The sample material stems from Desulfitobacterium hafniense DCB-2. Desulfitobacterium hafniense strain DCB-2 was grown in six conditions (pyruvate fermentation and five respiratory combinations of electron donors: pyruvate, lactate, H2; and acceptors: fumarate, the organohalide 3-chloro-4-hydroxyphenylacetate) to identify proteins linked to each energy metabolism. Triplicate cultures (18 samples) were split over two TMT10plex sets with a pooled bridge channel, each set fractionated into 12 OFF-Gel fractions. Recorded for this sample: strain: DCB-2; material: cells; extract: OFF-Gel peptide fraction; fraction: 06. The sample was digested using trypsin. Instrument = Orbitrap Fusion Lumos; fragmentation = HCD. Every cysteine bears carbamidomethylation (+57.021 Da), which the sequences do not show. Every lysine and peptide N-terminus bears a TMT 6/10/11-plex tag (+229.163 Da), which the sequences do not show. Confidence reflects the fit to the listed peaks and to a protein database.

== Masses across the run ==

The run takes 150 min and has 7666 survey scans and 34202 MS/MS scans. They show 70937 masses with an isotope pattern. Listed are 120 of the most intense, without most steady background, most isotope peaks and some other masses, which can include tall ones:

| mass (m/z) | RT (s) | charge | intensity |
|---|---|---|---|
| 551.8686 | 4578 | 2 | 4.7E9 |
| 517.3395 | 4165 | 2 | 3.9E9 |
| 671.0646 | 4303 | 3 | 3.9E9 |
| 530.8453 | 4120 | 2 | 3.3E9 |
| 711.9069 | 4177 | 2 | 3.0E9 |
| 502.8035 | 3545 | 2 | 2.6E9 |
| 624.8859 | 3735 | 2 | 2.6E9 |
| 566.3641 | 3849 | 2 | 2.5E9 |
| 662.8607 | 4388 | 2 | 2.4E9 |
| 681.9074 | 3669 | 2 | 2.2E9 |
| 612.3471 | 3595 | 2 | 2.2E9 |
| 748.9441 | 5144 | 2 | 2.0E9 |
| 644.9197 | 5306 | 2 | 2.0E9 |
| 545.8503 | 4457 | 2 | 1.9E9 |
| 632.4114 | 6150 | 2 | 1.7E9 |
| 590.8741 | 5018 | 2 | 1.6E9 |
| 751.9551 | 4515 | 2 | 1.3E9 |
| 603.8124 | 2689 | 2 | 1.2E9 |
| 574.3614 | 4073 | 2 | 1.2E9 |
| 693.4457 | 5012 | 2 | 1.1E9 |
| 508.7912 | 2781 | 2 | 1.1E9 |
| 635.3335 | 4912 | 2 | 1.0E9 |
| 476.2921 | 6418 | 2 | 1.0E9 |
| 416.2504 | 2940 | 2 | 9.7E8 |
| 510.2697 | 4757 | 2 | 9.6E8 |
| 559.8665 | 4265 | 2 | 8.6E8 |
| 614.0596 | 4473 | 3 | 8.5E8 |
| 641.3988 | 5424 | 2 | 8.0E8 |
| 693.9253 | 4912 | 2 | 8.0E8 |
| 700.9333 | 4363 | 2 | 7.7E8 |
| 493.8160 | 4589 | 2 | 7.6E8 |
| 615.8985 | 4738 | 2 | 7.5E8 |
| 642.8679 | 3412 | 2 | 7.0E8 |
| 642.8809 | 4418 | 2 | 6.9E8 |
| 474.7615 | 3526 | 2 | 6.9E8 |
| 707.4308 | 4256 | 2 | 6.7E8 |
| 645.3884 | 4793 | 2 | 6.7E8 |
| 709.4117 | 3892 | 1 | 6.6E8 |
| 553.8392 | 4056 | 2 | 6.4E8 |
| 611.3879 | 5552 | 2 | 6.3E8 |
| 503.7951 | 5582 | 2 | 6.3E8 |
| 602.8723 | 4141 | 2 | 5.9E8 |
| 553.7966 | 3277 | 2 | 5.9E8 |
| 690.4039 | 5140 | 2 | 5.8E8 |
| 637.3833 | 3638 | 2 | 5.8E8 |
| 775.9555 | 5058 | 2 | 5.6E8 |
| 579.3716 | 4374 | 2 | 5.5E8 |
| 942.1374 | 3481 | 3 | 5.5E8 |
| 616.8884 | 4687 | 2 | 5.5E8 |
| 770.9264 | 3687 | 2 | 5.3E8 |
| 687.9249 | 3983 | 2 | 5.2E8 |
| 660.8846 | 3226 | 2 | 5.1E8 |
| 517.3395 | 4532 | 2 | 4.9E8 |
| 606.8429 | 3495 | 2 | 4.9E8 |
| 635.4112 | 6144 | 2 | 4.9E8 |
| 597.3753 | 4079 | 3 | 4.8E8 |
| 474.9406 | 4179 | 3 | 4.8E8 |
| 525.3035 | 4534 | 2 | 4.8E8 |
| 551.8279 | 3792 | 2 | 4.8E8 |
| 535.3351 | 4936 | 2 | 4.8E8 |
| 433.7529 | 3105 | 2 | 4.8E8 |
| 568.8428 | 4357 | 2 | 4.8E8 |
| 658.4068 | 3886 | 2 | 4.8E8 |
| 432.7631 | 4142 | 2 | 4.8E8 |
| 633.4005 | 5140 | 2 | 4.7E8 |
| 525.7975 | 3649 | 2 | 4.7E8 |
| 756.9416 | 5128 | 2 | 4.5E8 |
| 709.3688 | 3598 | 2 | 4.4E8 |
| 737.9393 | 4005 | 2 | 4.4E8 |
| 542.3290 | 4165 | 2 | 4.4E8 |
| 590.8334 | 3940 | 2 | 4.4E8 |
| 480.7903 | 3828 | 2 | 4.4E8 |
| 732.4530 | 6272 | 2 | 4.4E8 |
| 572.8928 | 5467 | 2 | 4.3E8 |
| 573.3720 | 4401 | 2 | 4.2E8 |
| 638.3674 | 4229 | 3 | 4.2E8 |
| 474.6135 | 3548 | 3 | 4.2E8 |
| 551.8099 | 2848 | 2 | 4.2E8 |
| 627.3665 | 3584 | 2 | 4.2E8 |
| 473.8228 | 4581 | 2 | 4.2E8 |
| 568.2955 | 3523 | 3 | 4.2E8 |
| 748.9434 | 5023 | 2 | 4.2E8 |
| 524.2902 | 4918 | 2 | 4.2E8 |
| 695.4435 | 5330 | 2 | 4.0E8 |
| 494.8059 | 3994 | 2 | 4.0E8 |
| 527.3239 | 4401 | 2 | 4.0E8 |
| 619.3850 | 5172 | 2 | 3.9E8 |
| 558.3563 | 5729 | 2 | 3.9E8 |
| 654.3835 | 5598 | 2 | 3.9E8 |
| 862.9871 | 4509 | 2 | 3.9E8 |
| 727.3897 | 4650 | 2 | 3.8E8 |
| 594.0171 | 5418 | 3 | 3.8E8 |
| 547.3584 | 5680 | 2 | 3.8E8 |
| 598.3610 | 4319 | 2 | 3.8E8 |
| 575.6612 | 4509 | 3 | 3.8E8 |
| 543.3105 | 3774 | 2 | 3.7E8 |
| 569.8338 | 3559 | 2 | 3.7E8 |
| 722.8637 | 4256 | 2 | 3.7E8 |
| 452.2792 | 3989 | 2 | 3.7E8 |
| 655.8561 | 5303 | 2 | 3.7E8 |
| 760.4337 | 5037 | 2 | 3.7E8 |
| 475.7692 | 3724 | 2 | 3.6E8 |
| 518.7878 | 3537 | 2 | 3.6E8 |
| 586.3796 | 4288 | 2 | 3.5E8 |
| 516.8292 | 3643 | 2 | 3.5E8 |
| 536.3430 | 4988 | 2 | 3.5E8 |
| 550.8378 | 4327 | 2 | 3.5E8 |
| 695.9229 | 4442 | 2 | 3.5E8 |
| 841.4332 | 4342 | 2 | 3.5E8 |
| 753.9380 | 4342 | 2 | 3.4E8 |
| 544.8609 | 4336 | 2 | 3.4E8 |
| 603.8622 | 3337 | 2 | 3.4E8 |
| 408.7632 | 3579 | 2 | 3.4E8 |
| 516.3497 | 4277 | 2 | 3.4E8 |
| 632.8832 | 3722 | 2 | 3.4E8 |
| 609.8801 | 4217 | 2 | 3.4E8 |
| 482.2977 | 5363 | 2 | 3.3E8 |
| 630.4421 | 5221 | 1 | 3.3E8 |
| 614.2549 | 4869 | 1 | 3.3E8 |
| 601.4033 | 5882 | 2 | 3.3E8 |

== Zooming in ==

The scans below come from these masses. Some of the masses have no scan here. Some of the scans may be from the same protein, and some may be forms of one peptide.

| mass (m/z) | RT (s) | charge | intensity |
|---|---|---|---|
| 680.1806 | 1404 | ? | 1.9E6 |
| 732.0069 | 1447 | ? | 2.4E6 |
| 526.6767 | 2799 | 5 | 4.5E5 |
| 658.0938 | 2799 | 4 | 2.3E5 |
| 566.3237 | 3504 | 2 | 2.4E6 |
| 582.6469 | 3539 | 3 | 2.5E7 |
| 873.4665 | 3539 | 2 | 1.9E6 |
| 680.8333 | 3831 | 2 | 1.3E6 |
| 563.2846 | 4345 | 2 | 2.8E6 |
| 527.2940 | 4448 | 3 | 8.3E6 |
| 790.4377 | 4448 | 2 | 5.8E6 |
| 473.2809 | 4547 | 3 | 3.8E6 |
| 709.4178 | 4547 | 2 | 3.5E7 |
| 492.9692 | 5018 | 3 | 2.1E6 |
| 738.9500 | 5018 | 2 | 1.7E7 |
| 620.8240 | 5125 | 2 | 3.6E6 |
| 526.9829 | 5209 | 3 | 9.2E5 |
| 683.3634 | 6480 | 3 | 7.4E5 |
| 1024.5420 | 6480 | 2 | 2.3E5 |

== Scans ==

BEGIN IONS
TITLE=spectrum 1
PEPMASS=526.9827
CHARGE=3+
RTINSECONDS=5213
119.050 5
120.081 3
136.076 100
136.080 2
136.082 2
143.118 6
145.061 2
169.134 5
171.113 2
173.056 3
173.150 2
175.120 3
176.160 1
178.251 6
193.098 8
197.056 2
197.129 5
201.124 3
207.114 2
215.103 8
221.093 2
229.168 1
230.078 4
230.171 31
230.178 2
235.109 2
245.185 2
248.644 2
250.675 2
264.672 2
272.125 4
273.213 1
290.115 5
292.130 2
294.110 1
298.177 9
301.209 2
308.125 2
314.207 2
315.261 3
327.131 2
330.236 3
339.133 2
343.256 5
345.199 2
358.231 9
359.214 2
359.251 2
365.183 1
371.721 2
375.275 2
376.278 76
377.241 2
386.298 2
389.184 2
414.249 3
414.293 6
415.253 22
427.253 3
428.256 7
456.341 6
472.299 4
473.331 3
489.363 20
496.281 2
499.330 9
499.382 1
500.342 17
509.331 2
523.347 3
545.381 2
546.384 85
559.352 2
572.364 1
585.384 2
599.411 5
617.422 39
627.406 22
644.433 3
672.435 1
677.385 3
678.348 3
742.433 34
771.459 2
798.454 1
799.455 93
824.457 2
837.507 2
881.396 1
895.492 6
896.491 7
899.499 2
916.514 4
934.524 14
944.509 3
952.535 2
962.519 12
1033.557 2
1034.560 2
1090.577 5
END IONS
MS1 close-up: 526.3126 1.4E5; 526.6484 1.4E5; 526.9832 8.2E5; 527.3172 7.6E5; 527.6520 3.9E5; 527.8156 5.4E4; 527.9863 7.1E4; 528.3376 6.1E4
What each peak is: 136.076: Imm-Y; 799.455: b6; 546.384: y3; 376.278: y1; 617.422: y4; 742.433: b5; 230.171: cleaved tag; 415.253: b2; 627.406: b4; 489.363: y2; 500.342: a3; 934.524: y7-H2O; 962.519: b7; 358.231: b1; 193.098: internal-GY-CO; 215.103: internal-VD; 143.118: internal-GL-CO; 599.411: y4-H2O; 1090.577: b9; 272.125: internal-VDG; 944.509: b7-H2O; 330.236: a1; 173.056: internal-DG; 1034.560: b8 isotope; 837.507: y6; 1033.557: b8; 171.113: internal-GL; 207.114: internal-YA-CO; 145.061: internal-DG-CO; 952.535: y7; 245.185: y2^2+; 221.093: internal-GY; 359.251: y1-NH3; 292.130: internal-GYA; 771.459: a6; 235.109: internal-YA
Top candidate: QGLVDGYAGLK
Confidence: very high

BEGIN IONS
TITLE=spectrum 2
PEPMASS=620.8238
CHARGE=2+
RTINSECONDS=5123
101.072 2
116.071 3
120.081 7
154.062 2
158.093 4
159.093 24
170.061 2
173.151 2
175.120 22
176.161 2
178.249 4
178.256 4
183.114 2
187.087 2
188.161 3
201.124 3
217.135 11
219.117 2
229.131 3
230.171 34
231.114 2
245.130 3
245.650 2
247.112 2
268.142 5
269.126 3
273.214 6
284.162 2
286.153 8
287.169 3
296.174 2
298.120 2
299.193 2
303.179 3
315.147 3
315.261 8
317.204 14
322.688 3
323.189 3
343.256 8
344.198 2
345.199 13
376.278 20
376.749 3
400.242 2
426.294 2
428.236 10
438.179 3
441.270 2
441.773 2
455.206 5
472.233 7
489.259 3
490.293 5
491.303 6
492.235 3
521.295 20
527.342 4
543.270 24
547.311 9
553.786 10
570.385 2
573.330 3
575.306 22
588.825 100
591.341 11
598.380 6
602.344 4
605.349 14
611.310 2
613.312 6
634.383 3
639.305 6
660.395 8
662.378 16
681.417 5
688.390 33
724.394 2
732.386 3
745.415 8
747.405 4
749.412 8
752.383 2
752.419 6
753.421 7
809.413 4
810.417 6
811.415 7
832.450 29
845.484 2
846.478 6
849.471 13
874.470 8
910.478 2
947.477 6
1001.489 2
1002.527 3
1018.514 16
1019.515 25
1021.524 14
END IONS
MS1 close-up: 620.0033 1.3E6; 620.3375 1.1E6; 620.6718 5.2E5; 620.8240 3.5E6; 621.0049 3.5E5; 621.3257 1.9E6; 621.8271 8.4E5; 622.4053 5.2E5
What each peak is: 588.825: p-CH4SO^2+; 230.171: cleaved tag; 688.390: b4-CH4SO; 832.450: y6-CH4SO; 159.093: Imm-W; 175.120: y1; 575.306: b3-CH4SO; 317.204: a1; 345.199: b1; 428.236: b2-CH4SO; 749.412: y5; 286.153: y2-NH3; 874.470: b5-CH4SO; 472.233: y3-NH3; 120.081: Imm-F; 639.305: b3; 602.344: y4; 158.093: y1-NH3; 492.235: b2; 303.179: y2; 1002.527: b6-CH4SO; 489.259: y3; 732.386: y5-NH3; 611.310: a3; 101.072: Imm-Q; 752.383: b4; 724.394: a4
Top candidate: DM(ox)FLWQR
Confidence: very high
Probably co-isolated: IM(ox)TAM(ox)VTPFNDK, 3+, precursor 620.00. Ions: 376.278: y1; 490.293: b2; 491.303: y2; 591.341: b3; 605.349: y3; 662.378: b4; 752.419: y4; 809.413: b5; 849.471: y5

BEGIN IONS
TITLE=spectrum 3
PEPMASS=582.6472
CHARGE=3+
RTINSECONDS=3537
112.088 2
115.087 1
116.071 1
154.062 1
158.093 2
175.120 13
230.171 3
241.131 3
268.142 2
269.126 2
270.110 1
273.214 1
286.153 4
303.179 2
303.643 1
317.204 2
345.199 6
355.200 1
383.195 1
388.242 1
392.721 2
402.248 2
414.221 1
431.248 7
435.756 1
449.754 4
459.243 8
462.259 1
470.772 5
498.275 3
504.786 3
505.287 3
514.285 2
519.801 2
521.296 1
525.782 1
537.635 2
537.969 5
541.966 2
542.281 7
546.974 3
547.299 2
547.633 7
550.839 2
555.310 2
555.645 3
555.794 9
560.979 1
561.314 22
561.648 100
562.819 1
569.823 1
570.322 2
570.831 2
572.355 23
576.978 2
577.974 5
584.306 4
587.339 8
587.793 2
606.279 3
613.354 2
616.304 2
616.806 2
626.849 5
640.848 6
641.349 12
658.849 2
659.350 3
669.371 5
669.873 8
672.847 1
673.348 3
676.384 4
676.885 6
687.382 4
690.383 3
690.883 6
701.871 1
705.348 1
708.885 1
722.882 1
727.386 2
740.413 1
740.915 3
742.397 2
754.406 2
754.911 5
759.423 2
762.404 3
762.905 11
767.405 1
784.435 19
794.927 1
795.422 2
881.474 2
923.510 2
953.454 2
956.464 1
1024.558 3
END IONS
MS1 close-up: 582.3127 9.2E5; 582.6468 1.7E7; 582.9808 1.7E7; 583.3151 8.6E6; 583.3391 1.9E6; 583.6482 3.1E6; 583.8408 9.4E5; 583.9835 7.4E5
What each peak is: 572.355: y5; 561.314: p-CH4SO^3+; 784.435: y7; 175.120: y1; 641.349: b4-CH4SO; 459.243: b2; 542.281: b3-CH4SO; 431.248: a2; 345.199: b1; 669.371: y6-H2O; 470.772: y8^2+; 687.382: y6; 286.153: y2-NH3; 230.171: cleaved tag; 1024.558: y9-NH3; 606.279: b3; 158.093: y1-NH3; 742.397: b5-CH4SO; 570.831: y10^2+; 392.721: y7^2+; 587.793: b8^2+; 616.806: b9^2+ isotope; 112.088: Imm-R-NH3; 402.248: y3; 303.179: y2; 923.510: y8-NH3; 317.204: a1; 616.304: b9^2+; 672.847: b10^2+; 270.110: internal-PDG; 462.259: y8-NH3^2+; 767.405: y7-NH3; 383.195: internal-PDGL; 521.296: y9^2+; 705.348: b4
Top candidate: DNM(ox)VTRPDGLVQR
Confidence: very high

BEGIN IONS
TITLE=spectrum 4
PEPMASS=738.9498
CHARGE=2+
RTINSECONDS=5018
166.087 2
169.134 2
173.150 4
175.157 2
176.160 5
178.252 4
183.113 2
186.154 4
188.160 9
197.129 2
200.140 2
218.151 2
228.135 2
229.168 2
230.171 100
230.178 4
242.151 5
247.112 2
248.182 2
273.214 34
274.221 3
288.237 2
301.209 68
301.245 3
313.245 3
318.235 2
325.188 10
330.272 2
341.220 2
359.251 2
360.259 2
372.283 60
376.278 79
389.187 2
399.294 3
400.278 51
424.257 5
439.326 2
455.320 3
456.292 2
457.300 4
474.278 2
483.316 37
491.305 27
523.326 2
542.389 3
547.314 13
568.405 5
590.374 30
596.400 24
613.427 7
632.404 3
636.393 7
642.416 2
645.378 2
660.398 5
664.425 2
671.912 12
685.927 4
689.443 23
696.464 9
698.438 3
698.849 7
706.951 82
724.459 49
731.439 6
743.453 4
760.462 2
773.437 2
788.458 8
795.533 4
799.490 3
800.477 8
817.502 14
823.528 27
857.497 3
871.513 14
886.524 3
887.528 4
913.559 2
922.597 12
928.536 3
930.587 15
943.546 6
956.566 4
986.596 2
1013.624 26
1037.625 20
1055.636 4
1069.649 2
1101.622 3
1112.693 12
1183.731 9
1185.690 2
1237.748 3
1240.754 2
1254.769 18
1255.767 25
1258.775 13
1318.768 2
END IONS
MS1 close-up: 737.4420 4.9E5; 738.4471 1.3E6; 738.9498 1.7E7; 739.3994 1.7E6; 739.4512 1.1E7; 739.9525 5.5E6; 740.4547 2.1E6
What each peak is: 230.171: cleaved tag; 706.951: p-CH4SO^2+; 376.278: y1; 301.209: b1; 372.283: a2; 400.278: b2; 724.459: b5-CH4SO; 483.316: b3-CH4SO; 273.214: a1; 590.374: y3; 823.528: b6-CH4SO; 491.305: y2; 1013.624: y7-CH4SO; 596.400: b4-CH4SO; 689.443: y4; 1037.625: b8-CH4SO; 930.587: y6; 817.502: y5; 547.314: b3; 922.597: b7-CH4SO; 1112.693: y8-CH4SO; 788.458: b5; 800.477: y5-NH3; 660.398: b4; 887.528: b6; 632.404: a4; 799.490: y5-H2O; 1101.622: b8; 986.596: b7; 389.187: internal-M(ox)LQ; 341.220: internal-LQV; 474.278: y2-NH3; 760.462: a5; 359.251: y1-NH3; 913.559: y6-NH3
Top candidate: AVM(ox)LQVVDK
Confidence: very high

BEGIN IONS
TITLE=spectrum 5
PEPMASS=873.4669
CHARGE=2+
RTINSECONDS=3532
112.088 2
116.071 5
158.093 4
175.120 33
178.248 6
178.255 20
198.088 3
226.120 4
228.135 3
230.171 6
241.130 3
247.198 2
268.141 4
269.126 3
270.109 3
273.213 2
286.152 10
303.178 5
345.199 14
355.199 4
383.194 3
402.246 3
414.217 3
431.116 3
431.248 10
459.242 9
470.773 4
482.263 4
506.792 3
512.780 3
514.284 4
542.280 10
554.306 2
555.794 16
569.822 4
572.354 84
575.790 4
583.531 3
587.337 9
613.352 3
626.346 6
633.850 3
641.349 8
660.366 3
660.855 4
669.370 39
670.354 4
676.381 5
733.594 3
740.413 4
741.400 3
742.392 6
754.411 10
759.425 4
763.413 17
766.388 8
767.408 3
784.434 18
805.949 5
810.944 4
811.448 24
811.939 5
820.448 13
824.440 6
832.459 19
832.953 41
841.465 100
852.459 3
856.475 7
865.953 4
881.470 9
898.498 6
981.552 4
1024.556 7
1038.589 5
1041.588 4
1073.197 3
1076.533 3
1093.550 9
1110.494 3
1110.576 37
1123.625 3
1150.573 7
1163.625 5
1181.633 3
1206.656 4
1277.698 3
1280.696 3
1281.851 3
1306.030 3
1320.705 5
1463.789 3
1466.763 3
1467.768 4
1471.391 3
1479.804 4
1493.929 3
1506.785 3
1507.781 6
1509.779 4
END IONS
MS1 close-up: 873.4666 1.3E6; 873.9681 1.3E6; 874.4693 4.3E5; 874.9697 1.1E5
Same neutral mass as scan 3, in a different charge state and at about the same time. Recurring here: that scan's b1, b2, y1, y2, y3, y5, y7 and y8^2+.
What each peak is: 841.465: p-CH4SO^2+; 572.354: y5; 669.370: y6-H2O; 1110.576: b8-CH4SO; 175.120: y1; 784.434: y7; 345.199: b1; 286.152: y2-NH3; 542.280: b3-CH4SO; 431.248: a2; 459.242: b2; 641.349: b4-CH4SO; 1024.556: y9-NH3; 742.392: b5-CH4SO; 230.171: cleaved tag; 898.498: b6-CH4SO; 303.178: y2; 470.773: y8^2+; 482.263: internal-PDGLV; 1041.588: y9; 158.093: y1-NH3; 670.354: y6-NH3; 402.246: y3; 383.194: internal-PDGL; 767.408: y7-NH3; 512.780: y9-NH3^2+; 270.109: internal-PDG; 1123.625: y10-NH3; 112.088: Imm-R-NH3
Top candidate: DNM(ox)VTRPDGLVQR
Confidence: very high

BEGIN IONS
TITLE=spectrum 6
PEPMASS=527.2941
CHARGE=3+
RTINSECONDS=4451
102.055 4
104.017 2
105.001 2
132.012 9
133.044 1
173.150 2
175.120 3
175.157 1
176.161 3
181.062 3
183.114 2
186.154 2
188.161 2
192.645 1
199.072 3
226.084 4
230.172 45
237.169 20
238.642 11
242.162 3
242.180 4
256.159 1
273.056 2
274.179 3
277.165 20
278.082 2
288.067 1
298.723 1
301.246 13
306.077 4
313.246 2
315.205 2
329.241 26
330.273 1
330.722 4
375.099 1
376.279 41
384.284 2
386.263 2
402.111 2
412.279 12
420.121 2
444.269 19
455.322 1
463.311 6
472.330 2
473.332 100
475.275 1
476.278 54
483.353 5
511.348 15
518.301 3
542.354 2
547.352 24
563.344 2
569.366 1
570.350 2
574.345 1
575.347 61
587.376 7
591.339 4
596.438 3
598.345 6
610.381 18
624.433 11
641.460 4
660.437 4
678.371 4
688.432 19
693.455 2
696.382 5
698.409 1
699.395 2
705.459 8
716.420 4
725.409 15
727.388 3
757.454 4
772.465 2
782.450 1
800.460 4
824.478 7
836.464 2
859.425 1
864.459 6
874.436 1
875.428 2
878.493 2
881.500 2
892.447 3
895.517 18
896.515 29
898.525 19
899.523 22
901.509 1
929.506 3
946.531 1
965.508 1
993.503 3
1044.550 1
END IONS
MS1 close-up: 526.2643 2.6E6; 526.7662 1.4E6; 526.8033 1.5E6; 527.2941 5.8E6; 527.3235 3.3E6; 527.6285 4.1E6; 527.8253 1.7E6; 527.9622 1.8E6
What each peak is: 473.332: y2; 230.172: cleaved tag; 376.279: y1; 329.241: b1; 237.169: y2^2+; 301.246: a1; 587.376: y3; 864.459: b5; 716.420: y4; 102.055: Imm-E; 591.339: b3; 993.503: b6; 570.350: y3-NH3; 699.395: y4-NH3; 563.344: a3; 836.464: a5; 133.044: Imm-C(cam); 698.409: y4-H2O; 569.366: y3-H2O; 455.322: y2-H2O; 859.425: y5-NH3; 965.508: a6
Top candidate: VM(diox)VICENPK
Confidence: high

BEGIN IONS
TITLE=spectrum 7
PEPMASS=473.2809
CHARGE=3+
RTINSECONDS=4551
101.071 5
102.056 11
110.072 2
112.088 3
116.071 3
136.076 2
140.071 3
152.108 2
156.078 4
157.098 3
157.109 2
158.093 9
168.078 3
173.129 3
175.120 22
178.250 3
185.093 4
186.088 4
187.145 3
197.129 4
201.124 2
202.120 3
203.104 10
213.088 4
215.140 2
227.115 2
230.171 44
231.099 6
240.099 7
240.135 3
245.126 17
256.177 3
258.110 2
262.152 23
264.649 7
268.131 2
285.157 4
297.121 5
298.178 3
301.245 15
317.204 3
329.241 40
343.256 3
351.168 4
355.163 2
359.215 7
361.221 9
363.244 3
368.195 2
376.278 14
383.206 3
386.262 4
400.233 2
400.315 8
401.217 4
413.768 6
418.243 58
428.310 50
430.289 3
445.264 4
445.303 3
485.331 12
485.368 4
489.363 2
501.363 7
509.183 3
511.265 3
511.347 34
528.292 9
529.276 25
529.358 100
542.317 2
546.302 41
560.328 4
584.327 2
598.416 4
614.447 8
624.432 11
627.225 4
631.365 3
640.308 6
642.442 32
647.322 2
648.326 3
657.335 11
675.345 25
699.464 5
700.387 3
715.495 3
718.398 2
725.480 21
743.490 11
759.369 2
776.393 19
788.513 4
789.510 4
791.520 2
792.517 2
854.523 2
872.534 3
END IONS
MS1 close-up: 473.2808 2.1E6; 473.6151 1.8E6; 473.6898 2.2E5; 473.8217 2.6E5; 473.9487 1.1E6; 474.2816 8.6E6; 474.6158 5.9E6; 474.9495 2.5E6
What each peak is: 529.358: b3; 418.243: y4; 428.310: b2; 230.171: cleaved tag; 546.302: y5; 329.241: b1; 511.347: b3-H2O; 642.442: b4; 675.345: y6; 529.276: y5-NH3; 262.152: y2; 175.120: y1; 725.480: b5-H2O; 776.393: y7; 245.126: y2-NH3; 301.245: a1; 624.432: b4-H2O; 102.056: Imm-E; 743.490: b5; 657.335: y6-H2O; 203.104: internal-TE-CO; 158.093: y1-NH3; 361.221: y3; 528.292: y5-H2O; 614.447: a4; 400.315: a2; 240.099: internal-EQ-H2O; 501.363: a3; 264.649: y5-H2O^2+; 231.099: internal-TE; 101.071: Imm-Q; 401.217: y4-NH3; 186.088: internal-QG; 197.129: internal-TL-H2O; 285.157: internal-QGV; 213.088: internal-TE-H2O; 872.534: b6; 112.088: Imm-R-NH3; 157.098: internal-GV; 187.145: internal-TL-CO; 715.495: a5; 173.129: internal-VT-CO; 258.110: internal-EQ; 201.124: internal-VT; 400.233: y4-H2O; 157.109: y1-H2O; 759.369: y7-NH3; 854.523: b6-H2O; 215.140: internal-TL
Top candidate: VVTLTEQGVSR
Confidence: very high

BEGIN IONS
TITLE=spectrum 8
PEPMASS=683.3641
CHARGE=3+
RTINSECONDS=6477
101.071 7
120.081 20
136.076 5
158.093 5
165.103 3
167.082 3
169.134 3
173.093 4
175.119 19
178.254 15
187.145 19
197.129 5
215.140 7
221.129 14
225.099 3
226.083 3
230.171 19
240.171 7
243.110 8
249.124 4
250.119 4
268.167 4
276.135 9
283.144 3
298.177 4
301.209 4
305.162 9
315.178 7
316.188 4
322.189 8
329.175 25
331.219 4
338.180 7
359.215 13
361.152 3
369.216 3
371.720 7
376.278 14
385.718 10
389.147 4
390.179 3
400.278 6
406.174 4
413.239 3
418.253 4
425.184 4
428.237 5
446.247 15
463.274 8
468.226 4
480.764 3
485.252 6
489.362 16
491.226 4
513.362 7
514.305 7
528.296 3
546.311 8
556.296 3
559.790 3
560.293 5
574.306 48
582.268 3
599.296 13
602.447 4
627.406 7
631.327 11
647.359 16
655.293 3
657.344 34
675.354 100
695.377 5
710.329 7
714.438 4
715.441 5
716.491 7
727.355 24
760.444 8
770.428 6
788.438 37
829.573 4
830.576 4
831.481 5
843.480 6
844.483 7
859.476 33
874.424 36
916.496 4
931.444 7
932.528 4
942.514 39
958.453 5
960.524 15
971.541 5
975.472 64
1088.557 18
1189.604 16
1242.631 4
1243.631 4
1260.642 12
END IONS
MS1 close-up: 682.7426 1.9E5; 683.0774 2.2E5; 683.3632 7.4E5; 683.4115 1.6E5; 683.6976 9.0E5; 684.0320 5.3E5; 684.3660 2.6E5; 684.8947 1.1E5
What each peak is: 675.354: b4; 975.472: y7; 574.306: b3; 942.514: b7-H2O; 788.438: b5; 874.424: y6; 657.344: b4-H2O; 859.476: b6; 727.355: y5; 120.081: Imm-F; 175.119: y1; 187.145: internal-TL-CO; 230.171: cleaved tag; 1088.557: y8; 1189.604: y9; 647.359: a4; 446.247: b2; 960.524: b7; 221.129: internal-TF-CO; 599.296: y4; 359.215: b1; 1260.642: y10; 276.135: internal-FQ; 305.162: y2-NH3; 760.444: a5; 322.189: y2; 243.110: internal-QN; 546.311: a3; 710.329: y5-NH3; 101.071: Imm-Q; 215.140: internal-TL; 770.428: b5-H2O; 485.252: y3; 428.237: b2-H2O; 158.093: y1-NH3; 197.129: internal-TL-H2O; 831.481: a6; 136.076: Imm-Y; 958.453: y7-NH3; 1243.631: y10-H2O isotope; 298.177: internal-TIT-H2O; 406.174: internal-QNY; 932.528: a7; 316.188: internal-TIT; 173.093: internal-AT; 249.124: internal-TF; 425.184: internal-NYF; 418.253: a2; 491.226: internal-TFQN; 468.226: y3-NH3; 331.219: a1; 1242.631: y10-H2O; 582.268: y4-NH3; 390.179: internal-FQN; 556.296: b3-H2O
Top candidate: ESQTLATITFQNYFR
Confidence: very high
Probably co-isolated: AVLNSEQM(ox)VLNIIK, 3+, precursor 682.74. Ions: 376.278: y1; 400.278: b2; 489.362: y2; 513.362: b3; 602.447: y3; 627.406: b4; 714.438: b5; 716.491: y4; 829.573: y5; 843.480: b6; 971.541: b7

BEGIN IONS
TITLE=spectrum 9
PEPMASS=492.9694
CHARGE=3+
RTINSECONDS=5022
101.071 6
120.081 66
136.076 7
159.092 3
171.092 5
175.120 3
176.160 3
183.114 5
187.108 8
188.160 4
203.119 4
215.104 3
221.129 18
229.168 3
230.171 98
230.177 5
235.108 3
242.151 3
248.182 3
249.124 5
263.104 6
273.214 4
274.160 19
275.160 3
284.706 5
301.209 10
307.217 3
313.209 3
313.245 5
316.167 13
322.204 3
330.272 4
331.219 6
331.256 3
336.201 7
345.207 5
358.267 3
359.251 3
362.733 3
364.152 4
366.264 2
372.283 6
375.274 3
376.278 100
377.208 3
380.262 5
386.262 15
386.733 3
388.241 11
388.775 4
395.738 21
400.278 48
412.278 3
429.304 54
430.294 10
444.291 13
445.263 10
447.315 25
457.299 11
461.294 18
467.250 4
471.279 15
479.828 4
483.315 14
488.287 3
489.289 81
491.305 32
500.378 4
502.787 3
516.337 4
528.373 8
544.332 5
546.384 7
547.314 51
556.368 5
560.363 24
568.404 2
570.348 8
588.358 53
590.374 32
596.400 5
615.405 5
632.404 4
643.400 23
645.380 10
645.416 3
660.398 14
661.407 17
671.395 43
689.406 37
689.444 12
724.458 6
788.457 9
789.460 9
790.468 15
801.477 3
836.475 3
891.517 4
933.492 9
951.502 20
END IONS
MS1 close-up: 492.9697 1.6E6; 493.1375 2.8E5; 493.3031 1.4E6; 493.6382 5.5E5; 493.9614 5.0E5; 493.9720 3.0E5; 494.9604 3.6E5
The same neutral mass as scan 4, in a different charge state and at about the same time. Recurring here: that scan's b2, b3, b4, b5, y1, y2, y3 and y4.
What each peak is: 376.278: y1; 230.171: cleaved tag; 547.314: b3; 400.278: b2; 491.305: y2; 590.374: y3; 660.398: b4; 483.315: b3-CH4SO; 689.444: y4; 301.209: b1; 788.457: b5; 101.071: Imm-Q; 372.283: a2; 724.458: b5-CH4SO; 596.400: b4-CH4SO; 632.404: a4; 273.214: a1; 358.267: y1-H2O; 359.251: y1-NH3
Top candidate: AVM(ox)LQVVDK
Confidence: very high

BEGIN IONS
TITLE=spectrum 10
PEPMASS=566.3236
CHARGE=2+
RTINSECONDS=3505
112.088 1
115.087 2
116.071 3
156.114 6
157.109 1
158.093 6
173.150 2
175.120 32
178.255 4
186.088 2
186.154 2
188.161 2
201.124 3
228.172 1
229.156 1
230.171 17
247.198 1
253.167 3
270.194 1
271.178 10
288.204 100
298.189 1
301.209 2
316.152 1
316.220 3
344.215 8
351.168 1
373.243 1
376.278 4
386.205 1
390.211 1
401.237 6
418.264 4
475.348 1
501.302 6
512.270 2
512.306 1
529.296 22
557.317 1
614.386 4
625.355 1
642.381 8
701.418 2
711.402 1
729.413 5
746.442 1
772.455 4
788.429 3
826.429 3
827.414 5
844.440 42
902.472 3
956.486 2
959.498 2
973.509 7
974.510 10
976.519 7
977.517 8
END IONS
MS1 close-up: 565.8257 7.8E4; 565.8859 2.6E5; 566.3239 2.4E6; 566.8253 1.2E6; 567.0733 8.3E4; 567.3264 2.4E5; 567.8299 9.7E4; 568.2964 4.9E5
What each peak is: 288.204: y2; 844.440: b6; 175.120: y1; 529.296: b3; 230.171: cleaved tag; 271.178: y2-NH3; 344.215: b1; 642.381: b4; 501.302: a3; 401.237: b2; 158.093: y1-NH3; 729.413: b5; 827.414: b6-NH3; 614.386: a4; 316.220: a1; 788.429: y7; 826.429: b6-H2O; 201.124: internal-LS; 186.088: internal-GQ; 701.418: a5; 512.270: b3-NH3; 112.088: Imm-R-NH3; 270.194: y2-H2O; 316.152: internal-LSD; 557.317: p-H2O^2+; 386.205: y3-NH3; 157.109: y1-H2O; 373.243: a2; 625.355: b4-NH3; 711.402: b5-H2O
Top candidate: NGQLSDIR
Confidence: very high

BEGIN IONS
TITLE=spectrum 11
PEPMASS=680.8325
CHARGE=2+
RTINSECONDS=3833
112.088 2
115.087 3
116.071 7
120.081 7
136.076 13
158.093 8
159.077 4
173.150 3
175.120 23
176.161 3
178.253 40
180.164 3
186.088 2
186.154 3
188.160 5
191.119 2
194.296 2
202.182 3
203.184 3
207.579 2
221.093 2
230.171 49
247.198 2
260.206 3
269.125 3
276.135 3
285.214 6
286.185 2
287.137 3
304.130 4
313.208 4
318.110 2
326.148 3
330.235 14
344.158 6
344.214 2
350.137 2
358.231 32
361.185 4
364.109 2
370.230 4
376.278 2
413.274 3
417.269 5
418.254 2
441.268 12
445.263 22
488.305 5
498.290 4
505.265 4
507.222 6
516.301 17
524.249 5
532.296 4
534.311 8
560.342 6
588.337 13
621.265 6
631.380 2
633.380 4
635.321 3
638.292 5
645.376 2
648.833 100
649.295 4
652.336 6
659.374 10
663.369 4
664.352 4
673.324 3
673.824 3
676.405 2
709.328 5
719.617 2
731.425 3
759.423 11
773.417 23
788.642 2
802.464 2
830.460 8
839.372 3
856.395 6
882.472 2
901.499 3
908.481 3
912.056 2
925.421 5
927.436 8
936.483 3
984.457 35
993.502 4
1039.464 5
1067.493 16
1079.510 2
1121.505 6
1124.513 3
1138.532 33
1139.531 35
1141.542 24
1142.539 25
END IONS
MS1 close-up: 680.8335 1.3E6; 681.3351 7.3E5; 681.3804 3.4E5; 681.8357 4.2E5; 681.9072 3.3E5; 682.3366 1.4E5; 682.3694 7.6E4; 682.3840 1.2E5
What each peak is: 648.833: p-CH4SO^2+; 230.171: cleaved tag; 984.457: y9; 773.417: b6-CH4SO; 175.120: y1; 588.337: b4-CH4SO; 136.076: Imm-Y; 441.268: b3-CH4SO; 659.374: b5-CH4SO; 158.093: y1-NH3; 927.436: y8; 120.081: Imm-F; 507.222: y4-NH3; 344.158: y3-NH3; 652.336: b4; 621.265: y5-NH3; 856.395: y7; 638.292: y5; 709.328: y6; 524.249: y4; 993.502: b8-CH4SO; 370.230: b2-CH4SO; 505.265: b3; 361.185: y3; 936.483: b7-CH4SO; 287.137: y2-NH3; 839.372: y7-NH3; 112.088: Imm-R-NH3
Top candidate: M(ox)GAFANYGER
Confidence: very high

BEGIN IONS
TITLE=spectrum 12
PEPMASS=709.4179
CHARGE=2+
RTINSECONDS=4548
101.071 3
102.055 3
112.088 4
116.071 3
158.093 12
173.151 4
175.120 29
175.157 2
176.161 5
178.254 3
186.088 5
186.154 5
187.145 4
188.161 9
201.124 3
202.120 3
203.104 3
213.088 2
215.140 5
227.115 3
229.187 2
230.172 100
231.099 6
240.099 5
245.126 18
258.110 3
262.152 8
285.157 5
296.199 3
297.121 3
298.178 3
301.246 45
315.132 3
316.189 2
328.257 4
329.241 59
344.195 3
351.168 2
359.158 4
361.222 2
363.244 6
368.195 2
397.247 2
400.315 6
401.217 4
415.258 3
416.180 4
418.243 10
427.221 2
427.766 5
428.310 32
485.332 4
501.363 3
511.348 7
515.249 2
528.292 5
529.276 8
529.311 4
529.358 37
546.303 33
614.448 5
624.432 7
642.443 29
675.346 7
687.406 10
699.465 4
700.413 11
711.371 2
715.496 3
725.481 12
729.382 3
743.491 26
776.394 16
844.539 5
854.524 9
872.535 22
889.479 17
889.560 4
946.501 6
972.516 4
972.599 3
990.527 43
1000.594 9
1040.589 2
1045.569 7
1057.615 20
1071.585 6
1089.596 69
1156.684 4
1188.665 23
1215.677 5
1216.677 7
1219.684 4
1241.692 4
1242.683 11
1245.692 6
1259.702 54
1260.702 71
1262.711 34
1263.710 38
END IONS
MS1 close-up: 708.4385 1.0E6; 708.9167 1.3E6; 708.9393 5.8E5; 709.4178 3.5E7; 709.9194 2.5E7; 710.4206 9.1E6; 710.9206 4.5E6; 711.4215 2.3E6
The same neutral mass as scan 7, at another charge and at about the same time. The peaks in common include that scan's b6, y1, y2, y3, y4, y5, y6 and y7.
What each peak is: 230.172: cleaved tag; 1089.596: y10; 329.241: b1; 301.246: a1; 990.527: y9; 529.358: b3; 546.303: y5; 428.310: b2; 175.120: y1; 642.443: b4; 743.491: b5; 872.535: b6; 1057.615: b8; 245.126: y2-NH3; 889.479: y8; 776.394: y7; 158.093: y1-NH3; 725.481: b5-H2O; 700.413: p-H2O^2+; 418.243: y4; 1000.594: b7; 854.524: b6-H2O; 529.276: y5-NH3; 262.152: y2; 675.346: y6; 511.348: b3-H2O; 624.432: b4-H2O; 400.315: a2; 1071.585: y10-H2O; 231.099: internal-TE; 844.539: a6; 528.292: y5-H2O; 215.140: internal-TL; 186.088: internal-QG; 614.448: a4; 240.099: internal-EQ-H2O; 285.157: internal-QGV; 416.180: internal-TEQG; 359.158: internal-TEQ; 187.145: internal-TL-CO; 112.088: Imm-R-NH3; 401.217: y4-NH3; 972.516: y9-H2O; 1156.684: b9; 298.178: internal-TLT-H2O; 297.121: internal-EQG-H2O; 203.104: internal-TE-CO; 501.363: a3; 201.124: internal-VT; 102.055: Imm-E; 315.132: internal-EQG; 972.599: a7; 258.110: internal-EQ; 344.195: y3-NH3; 101.071: Imm-Q; 415.258: internal-VTLT; 715.496: a5; 213.088: internal-TE-H2O; 361.222: y3; 316.189: internal-TLT; 1040.589: b8-NH3
Top candidate: VVTLTEQGVSR
Confidence: very high

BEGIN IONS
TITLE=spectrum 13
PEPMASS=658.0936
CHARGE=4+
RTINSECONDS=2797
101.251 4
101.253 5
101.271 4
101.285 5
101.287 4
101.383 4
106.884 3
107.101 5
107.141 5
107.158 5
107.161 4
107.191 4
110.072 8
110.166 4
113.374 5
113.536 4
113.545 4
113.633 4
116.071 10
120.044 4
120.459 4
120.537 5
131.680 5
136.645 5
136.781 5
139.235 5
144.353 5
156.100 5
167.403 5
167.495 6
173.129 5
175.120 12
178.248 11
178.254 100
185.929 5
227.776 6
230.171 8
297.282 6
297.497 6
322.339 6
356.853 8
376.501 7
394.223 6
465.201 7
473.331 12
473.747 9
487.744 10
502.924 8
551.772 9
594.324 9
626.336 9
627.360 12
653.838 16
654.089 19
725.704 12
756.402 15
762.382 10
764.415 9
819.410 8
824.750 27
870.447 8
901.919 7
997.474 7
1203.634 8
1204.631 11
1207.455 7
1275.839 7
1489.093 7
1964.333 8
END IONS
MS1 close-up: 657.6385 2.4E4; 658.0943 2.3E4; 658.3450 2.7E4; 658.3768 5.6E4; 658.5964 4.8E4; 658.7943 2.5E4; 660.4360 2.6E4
What each peak is: 654.089: p-NH3^4+ isotope; 653.838: p-NH3^4+; 756.402: y7; 175.120: y1; 627.360: y6; 1204.631: y11 isotope; 487.744: b6^2+; 551.772: b7^2+; 764.415: y14^2+; 230.171: cleaved tag; 870.447: y8; 110.072: Imm-H; 1203.634: y11
Top candidate: TNRDEEQPARPVHNEGPQIGR
Confidence: high

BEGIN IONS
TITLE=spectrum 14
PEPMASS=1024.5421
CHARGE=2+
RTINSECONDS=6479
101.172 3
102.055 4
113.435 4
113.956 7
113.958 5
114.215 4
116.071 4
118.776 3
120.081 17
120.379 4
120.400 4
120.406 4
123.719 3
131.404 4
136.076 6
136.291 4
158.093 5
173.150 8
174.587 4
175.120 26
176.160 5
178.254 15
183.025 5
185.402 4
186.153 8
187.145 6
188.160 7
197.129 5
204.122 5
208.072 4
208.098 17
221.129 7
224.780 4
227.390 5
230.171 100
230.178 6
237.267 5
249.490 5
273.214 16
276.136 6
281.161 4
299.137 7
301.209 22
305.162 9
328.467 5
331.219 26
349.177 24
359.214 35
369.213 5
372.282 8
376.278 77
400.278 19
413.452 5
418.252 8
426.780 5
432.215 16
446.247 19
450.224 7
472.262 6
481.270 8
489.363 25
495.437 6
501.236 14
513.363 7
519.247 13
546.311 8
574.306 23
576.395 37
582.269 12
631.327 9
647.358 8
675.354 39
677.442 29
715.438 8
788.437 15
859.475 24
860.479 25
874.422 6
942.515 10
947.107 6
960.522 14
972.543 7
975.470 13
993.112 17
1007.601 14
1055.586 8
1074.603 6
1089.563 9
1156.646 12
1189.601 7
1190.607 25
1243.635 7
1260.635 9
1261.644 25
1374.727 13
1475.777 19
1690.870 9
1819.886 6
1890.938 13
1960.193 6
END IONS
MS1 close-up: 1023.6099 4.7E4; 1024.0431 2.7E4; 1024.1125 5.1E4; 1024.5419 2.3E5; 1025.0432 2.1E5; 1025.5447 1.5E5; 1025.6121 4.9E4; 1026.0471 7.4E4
The same neutral mass as scan 8, at another charge and at about the same time. The peaks in common include that scan's b5, b6, b7, y1, y6, y7, y9 and y10.
What each peak is: 230.171: cleaved tag; 675.354: b4; 359.214: b1; 175.120: y1; 331.219: a1; 860.479: b6 isotope; 859.475: b6; 574.306: b3; 446.247: b2; 120.081: Imm-F; 788.437: b5; 960.522: b7; 975.470: y7; 1156.646: b9-H2O; 582.269: y4-NH3; 942.515: b7-H2O; 305.162: y2-NH3; 1260.635: y10; 647.358: a4; 546.311: a3; 418.252: a2; 1189.601: y9; 874.422: y6; 136.076: Imm-Y; 158.093: y1-NH3; 102.055: Imm-E
Top candidate: ESQTLATITFQNYFR
Confidence: very high

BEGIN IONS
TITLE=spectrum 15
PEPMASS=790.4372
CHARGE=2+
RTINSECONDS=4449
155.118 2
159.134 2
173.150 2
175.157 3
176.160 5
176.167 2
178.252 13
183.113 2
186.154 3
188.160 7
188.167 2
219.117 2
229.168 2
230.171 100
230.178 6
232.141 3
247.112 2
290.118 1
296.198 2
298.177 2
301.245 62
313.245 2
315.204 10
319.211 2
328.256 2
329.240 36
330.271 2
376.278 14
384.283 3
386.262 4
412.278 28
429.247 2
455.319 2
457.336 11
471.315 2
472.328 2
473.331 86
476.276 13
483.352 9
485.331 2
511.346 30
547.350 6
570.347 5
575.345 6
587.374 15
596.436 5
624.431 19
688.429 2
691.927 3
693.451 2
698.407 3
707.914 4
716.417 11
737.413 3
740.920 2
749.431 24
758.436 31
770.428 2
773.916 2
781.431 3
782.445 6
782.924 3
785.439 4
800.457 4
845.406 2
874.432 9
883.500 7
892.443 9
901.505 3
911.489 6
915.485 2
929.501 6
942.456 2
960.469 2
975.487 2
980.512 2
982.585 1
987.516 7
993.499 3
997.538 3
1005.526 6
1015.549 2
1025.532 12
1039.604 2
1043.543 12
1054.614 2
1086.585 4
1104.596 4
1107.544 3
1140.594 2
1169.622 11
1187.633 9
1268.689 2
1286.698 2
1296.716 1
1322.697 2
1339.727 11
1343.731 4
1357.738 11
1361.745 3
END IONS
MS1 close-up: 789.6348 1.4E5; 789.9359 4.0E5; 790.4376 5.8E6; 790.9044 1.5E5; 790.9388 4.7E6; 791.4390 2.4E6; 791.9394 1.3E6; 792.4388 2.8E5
What each peak is: no ion series assigned
Top candidate: no peptide assigned

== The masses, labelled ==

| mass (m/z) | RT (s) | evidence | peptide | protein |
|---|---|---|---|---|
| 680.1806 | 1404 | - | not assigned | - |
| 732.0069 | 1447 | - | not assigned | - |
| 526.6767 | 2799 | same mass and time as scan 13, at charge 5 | TNRDEEQPARPVHNEGPQIGR | secA |
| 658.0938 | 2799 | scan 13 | TNRDEEQPARPVHNEGPQIGR | secA |
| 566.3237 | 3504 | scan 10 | NGQLSDIR | Propeptide PepSY amd peptidase M4 (B8G254) |
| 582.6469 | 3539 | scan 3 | DNM(ox)VTRPDGLVQR | secA |
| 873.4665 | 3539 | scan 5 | DNM(ox)VTRPDGLVQR | secA |
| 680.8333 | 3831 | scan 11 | M(ox)GAFANYGER | Citrate lyase alpha chain (B8FTX1) |
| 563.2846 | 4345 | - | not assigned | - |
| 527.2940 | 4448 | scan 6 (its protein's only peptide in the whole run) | VM(diox)VICENPK | rpmJ (rests on one peptide) |
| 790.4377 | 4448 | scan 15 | not assigned | - |
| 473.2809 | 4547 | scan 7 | VVTLTEQGVSR | secA |
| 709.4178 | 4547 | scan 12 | VVTLTEQGVSR | secA |
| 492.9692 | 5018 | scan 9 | AVM(ox)LQVVDK | secA |
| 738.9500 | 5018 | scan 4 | AVM(ox)LQVVDK | secA |
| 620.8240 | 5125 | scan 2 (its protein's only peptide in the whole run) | DM(ox)FLWQR | nadA (rests on one peptide) |
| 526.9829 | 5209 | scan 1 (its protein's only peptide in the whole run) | QGLVDGYAGLK | Carbon monoxide dehydrogenase (B8FX59) (rests on one peptide) |
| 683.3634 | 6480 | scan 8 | ESQTLATITFQNYFR | secA |
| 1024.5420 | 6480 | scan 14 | ESQTLATITFQNYFR | secA |

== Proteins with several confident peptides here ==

- Scans 3, 4, 5, 7, 8, 9, 12, 13 and 14: 5 peptides of Protein translocase subunit SecA (secA, Q24MT3). These scans cover residues 186-198, 257-267, 347-361, 713-721 and 794-814 of its 834 residues.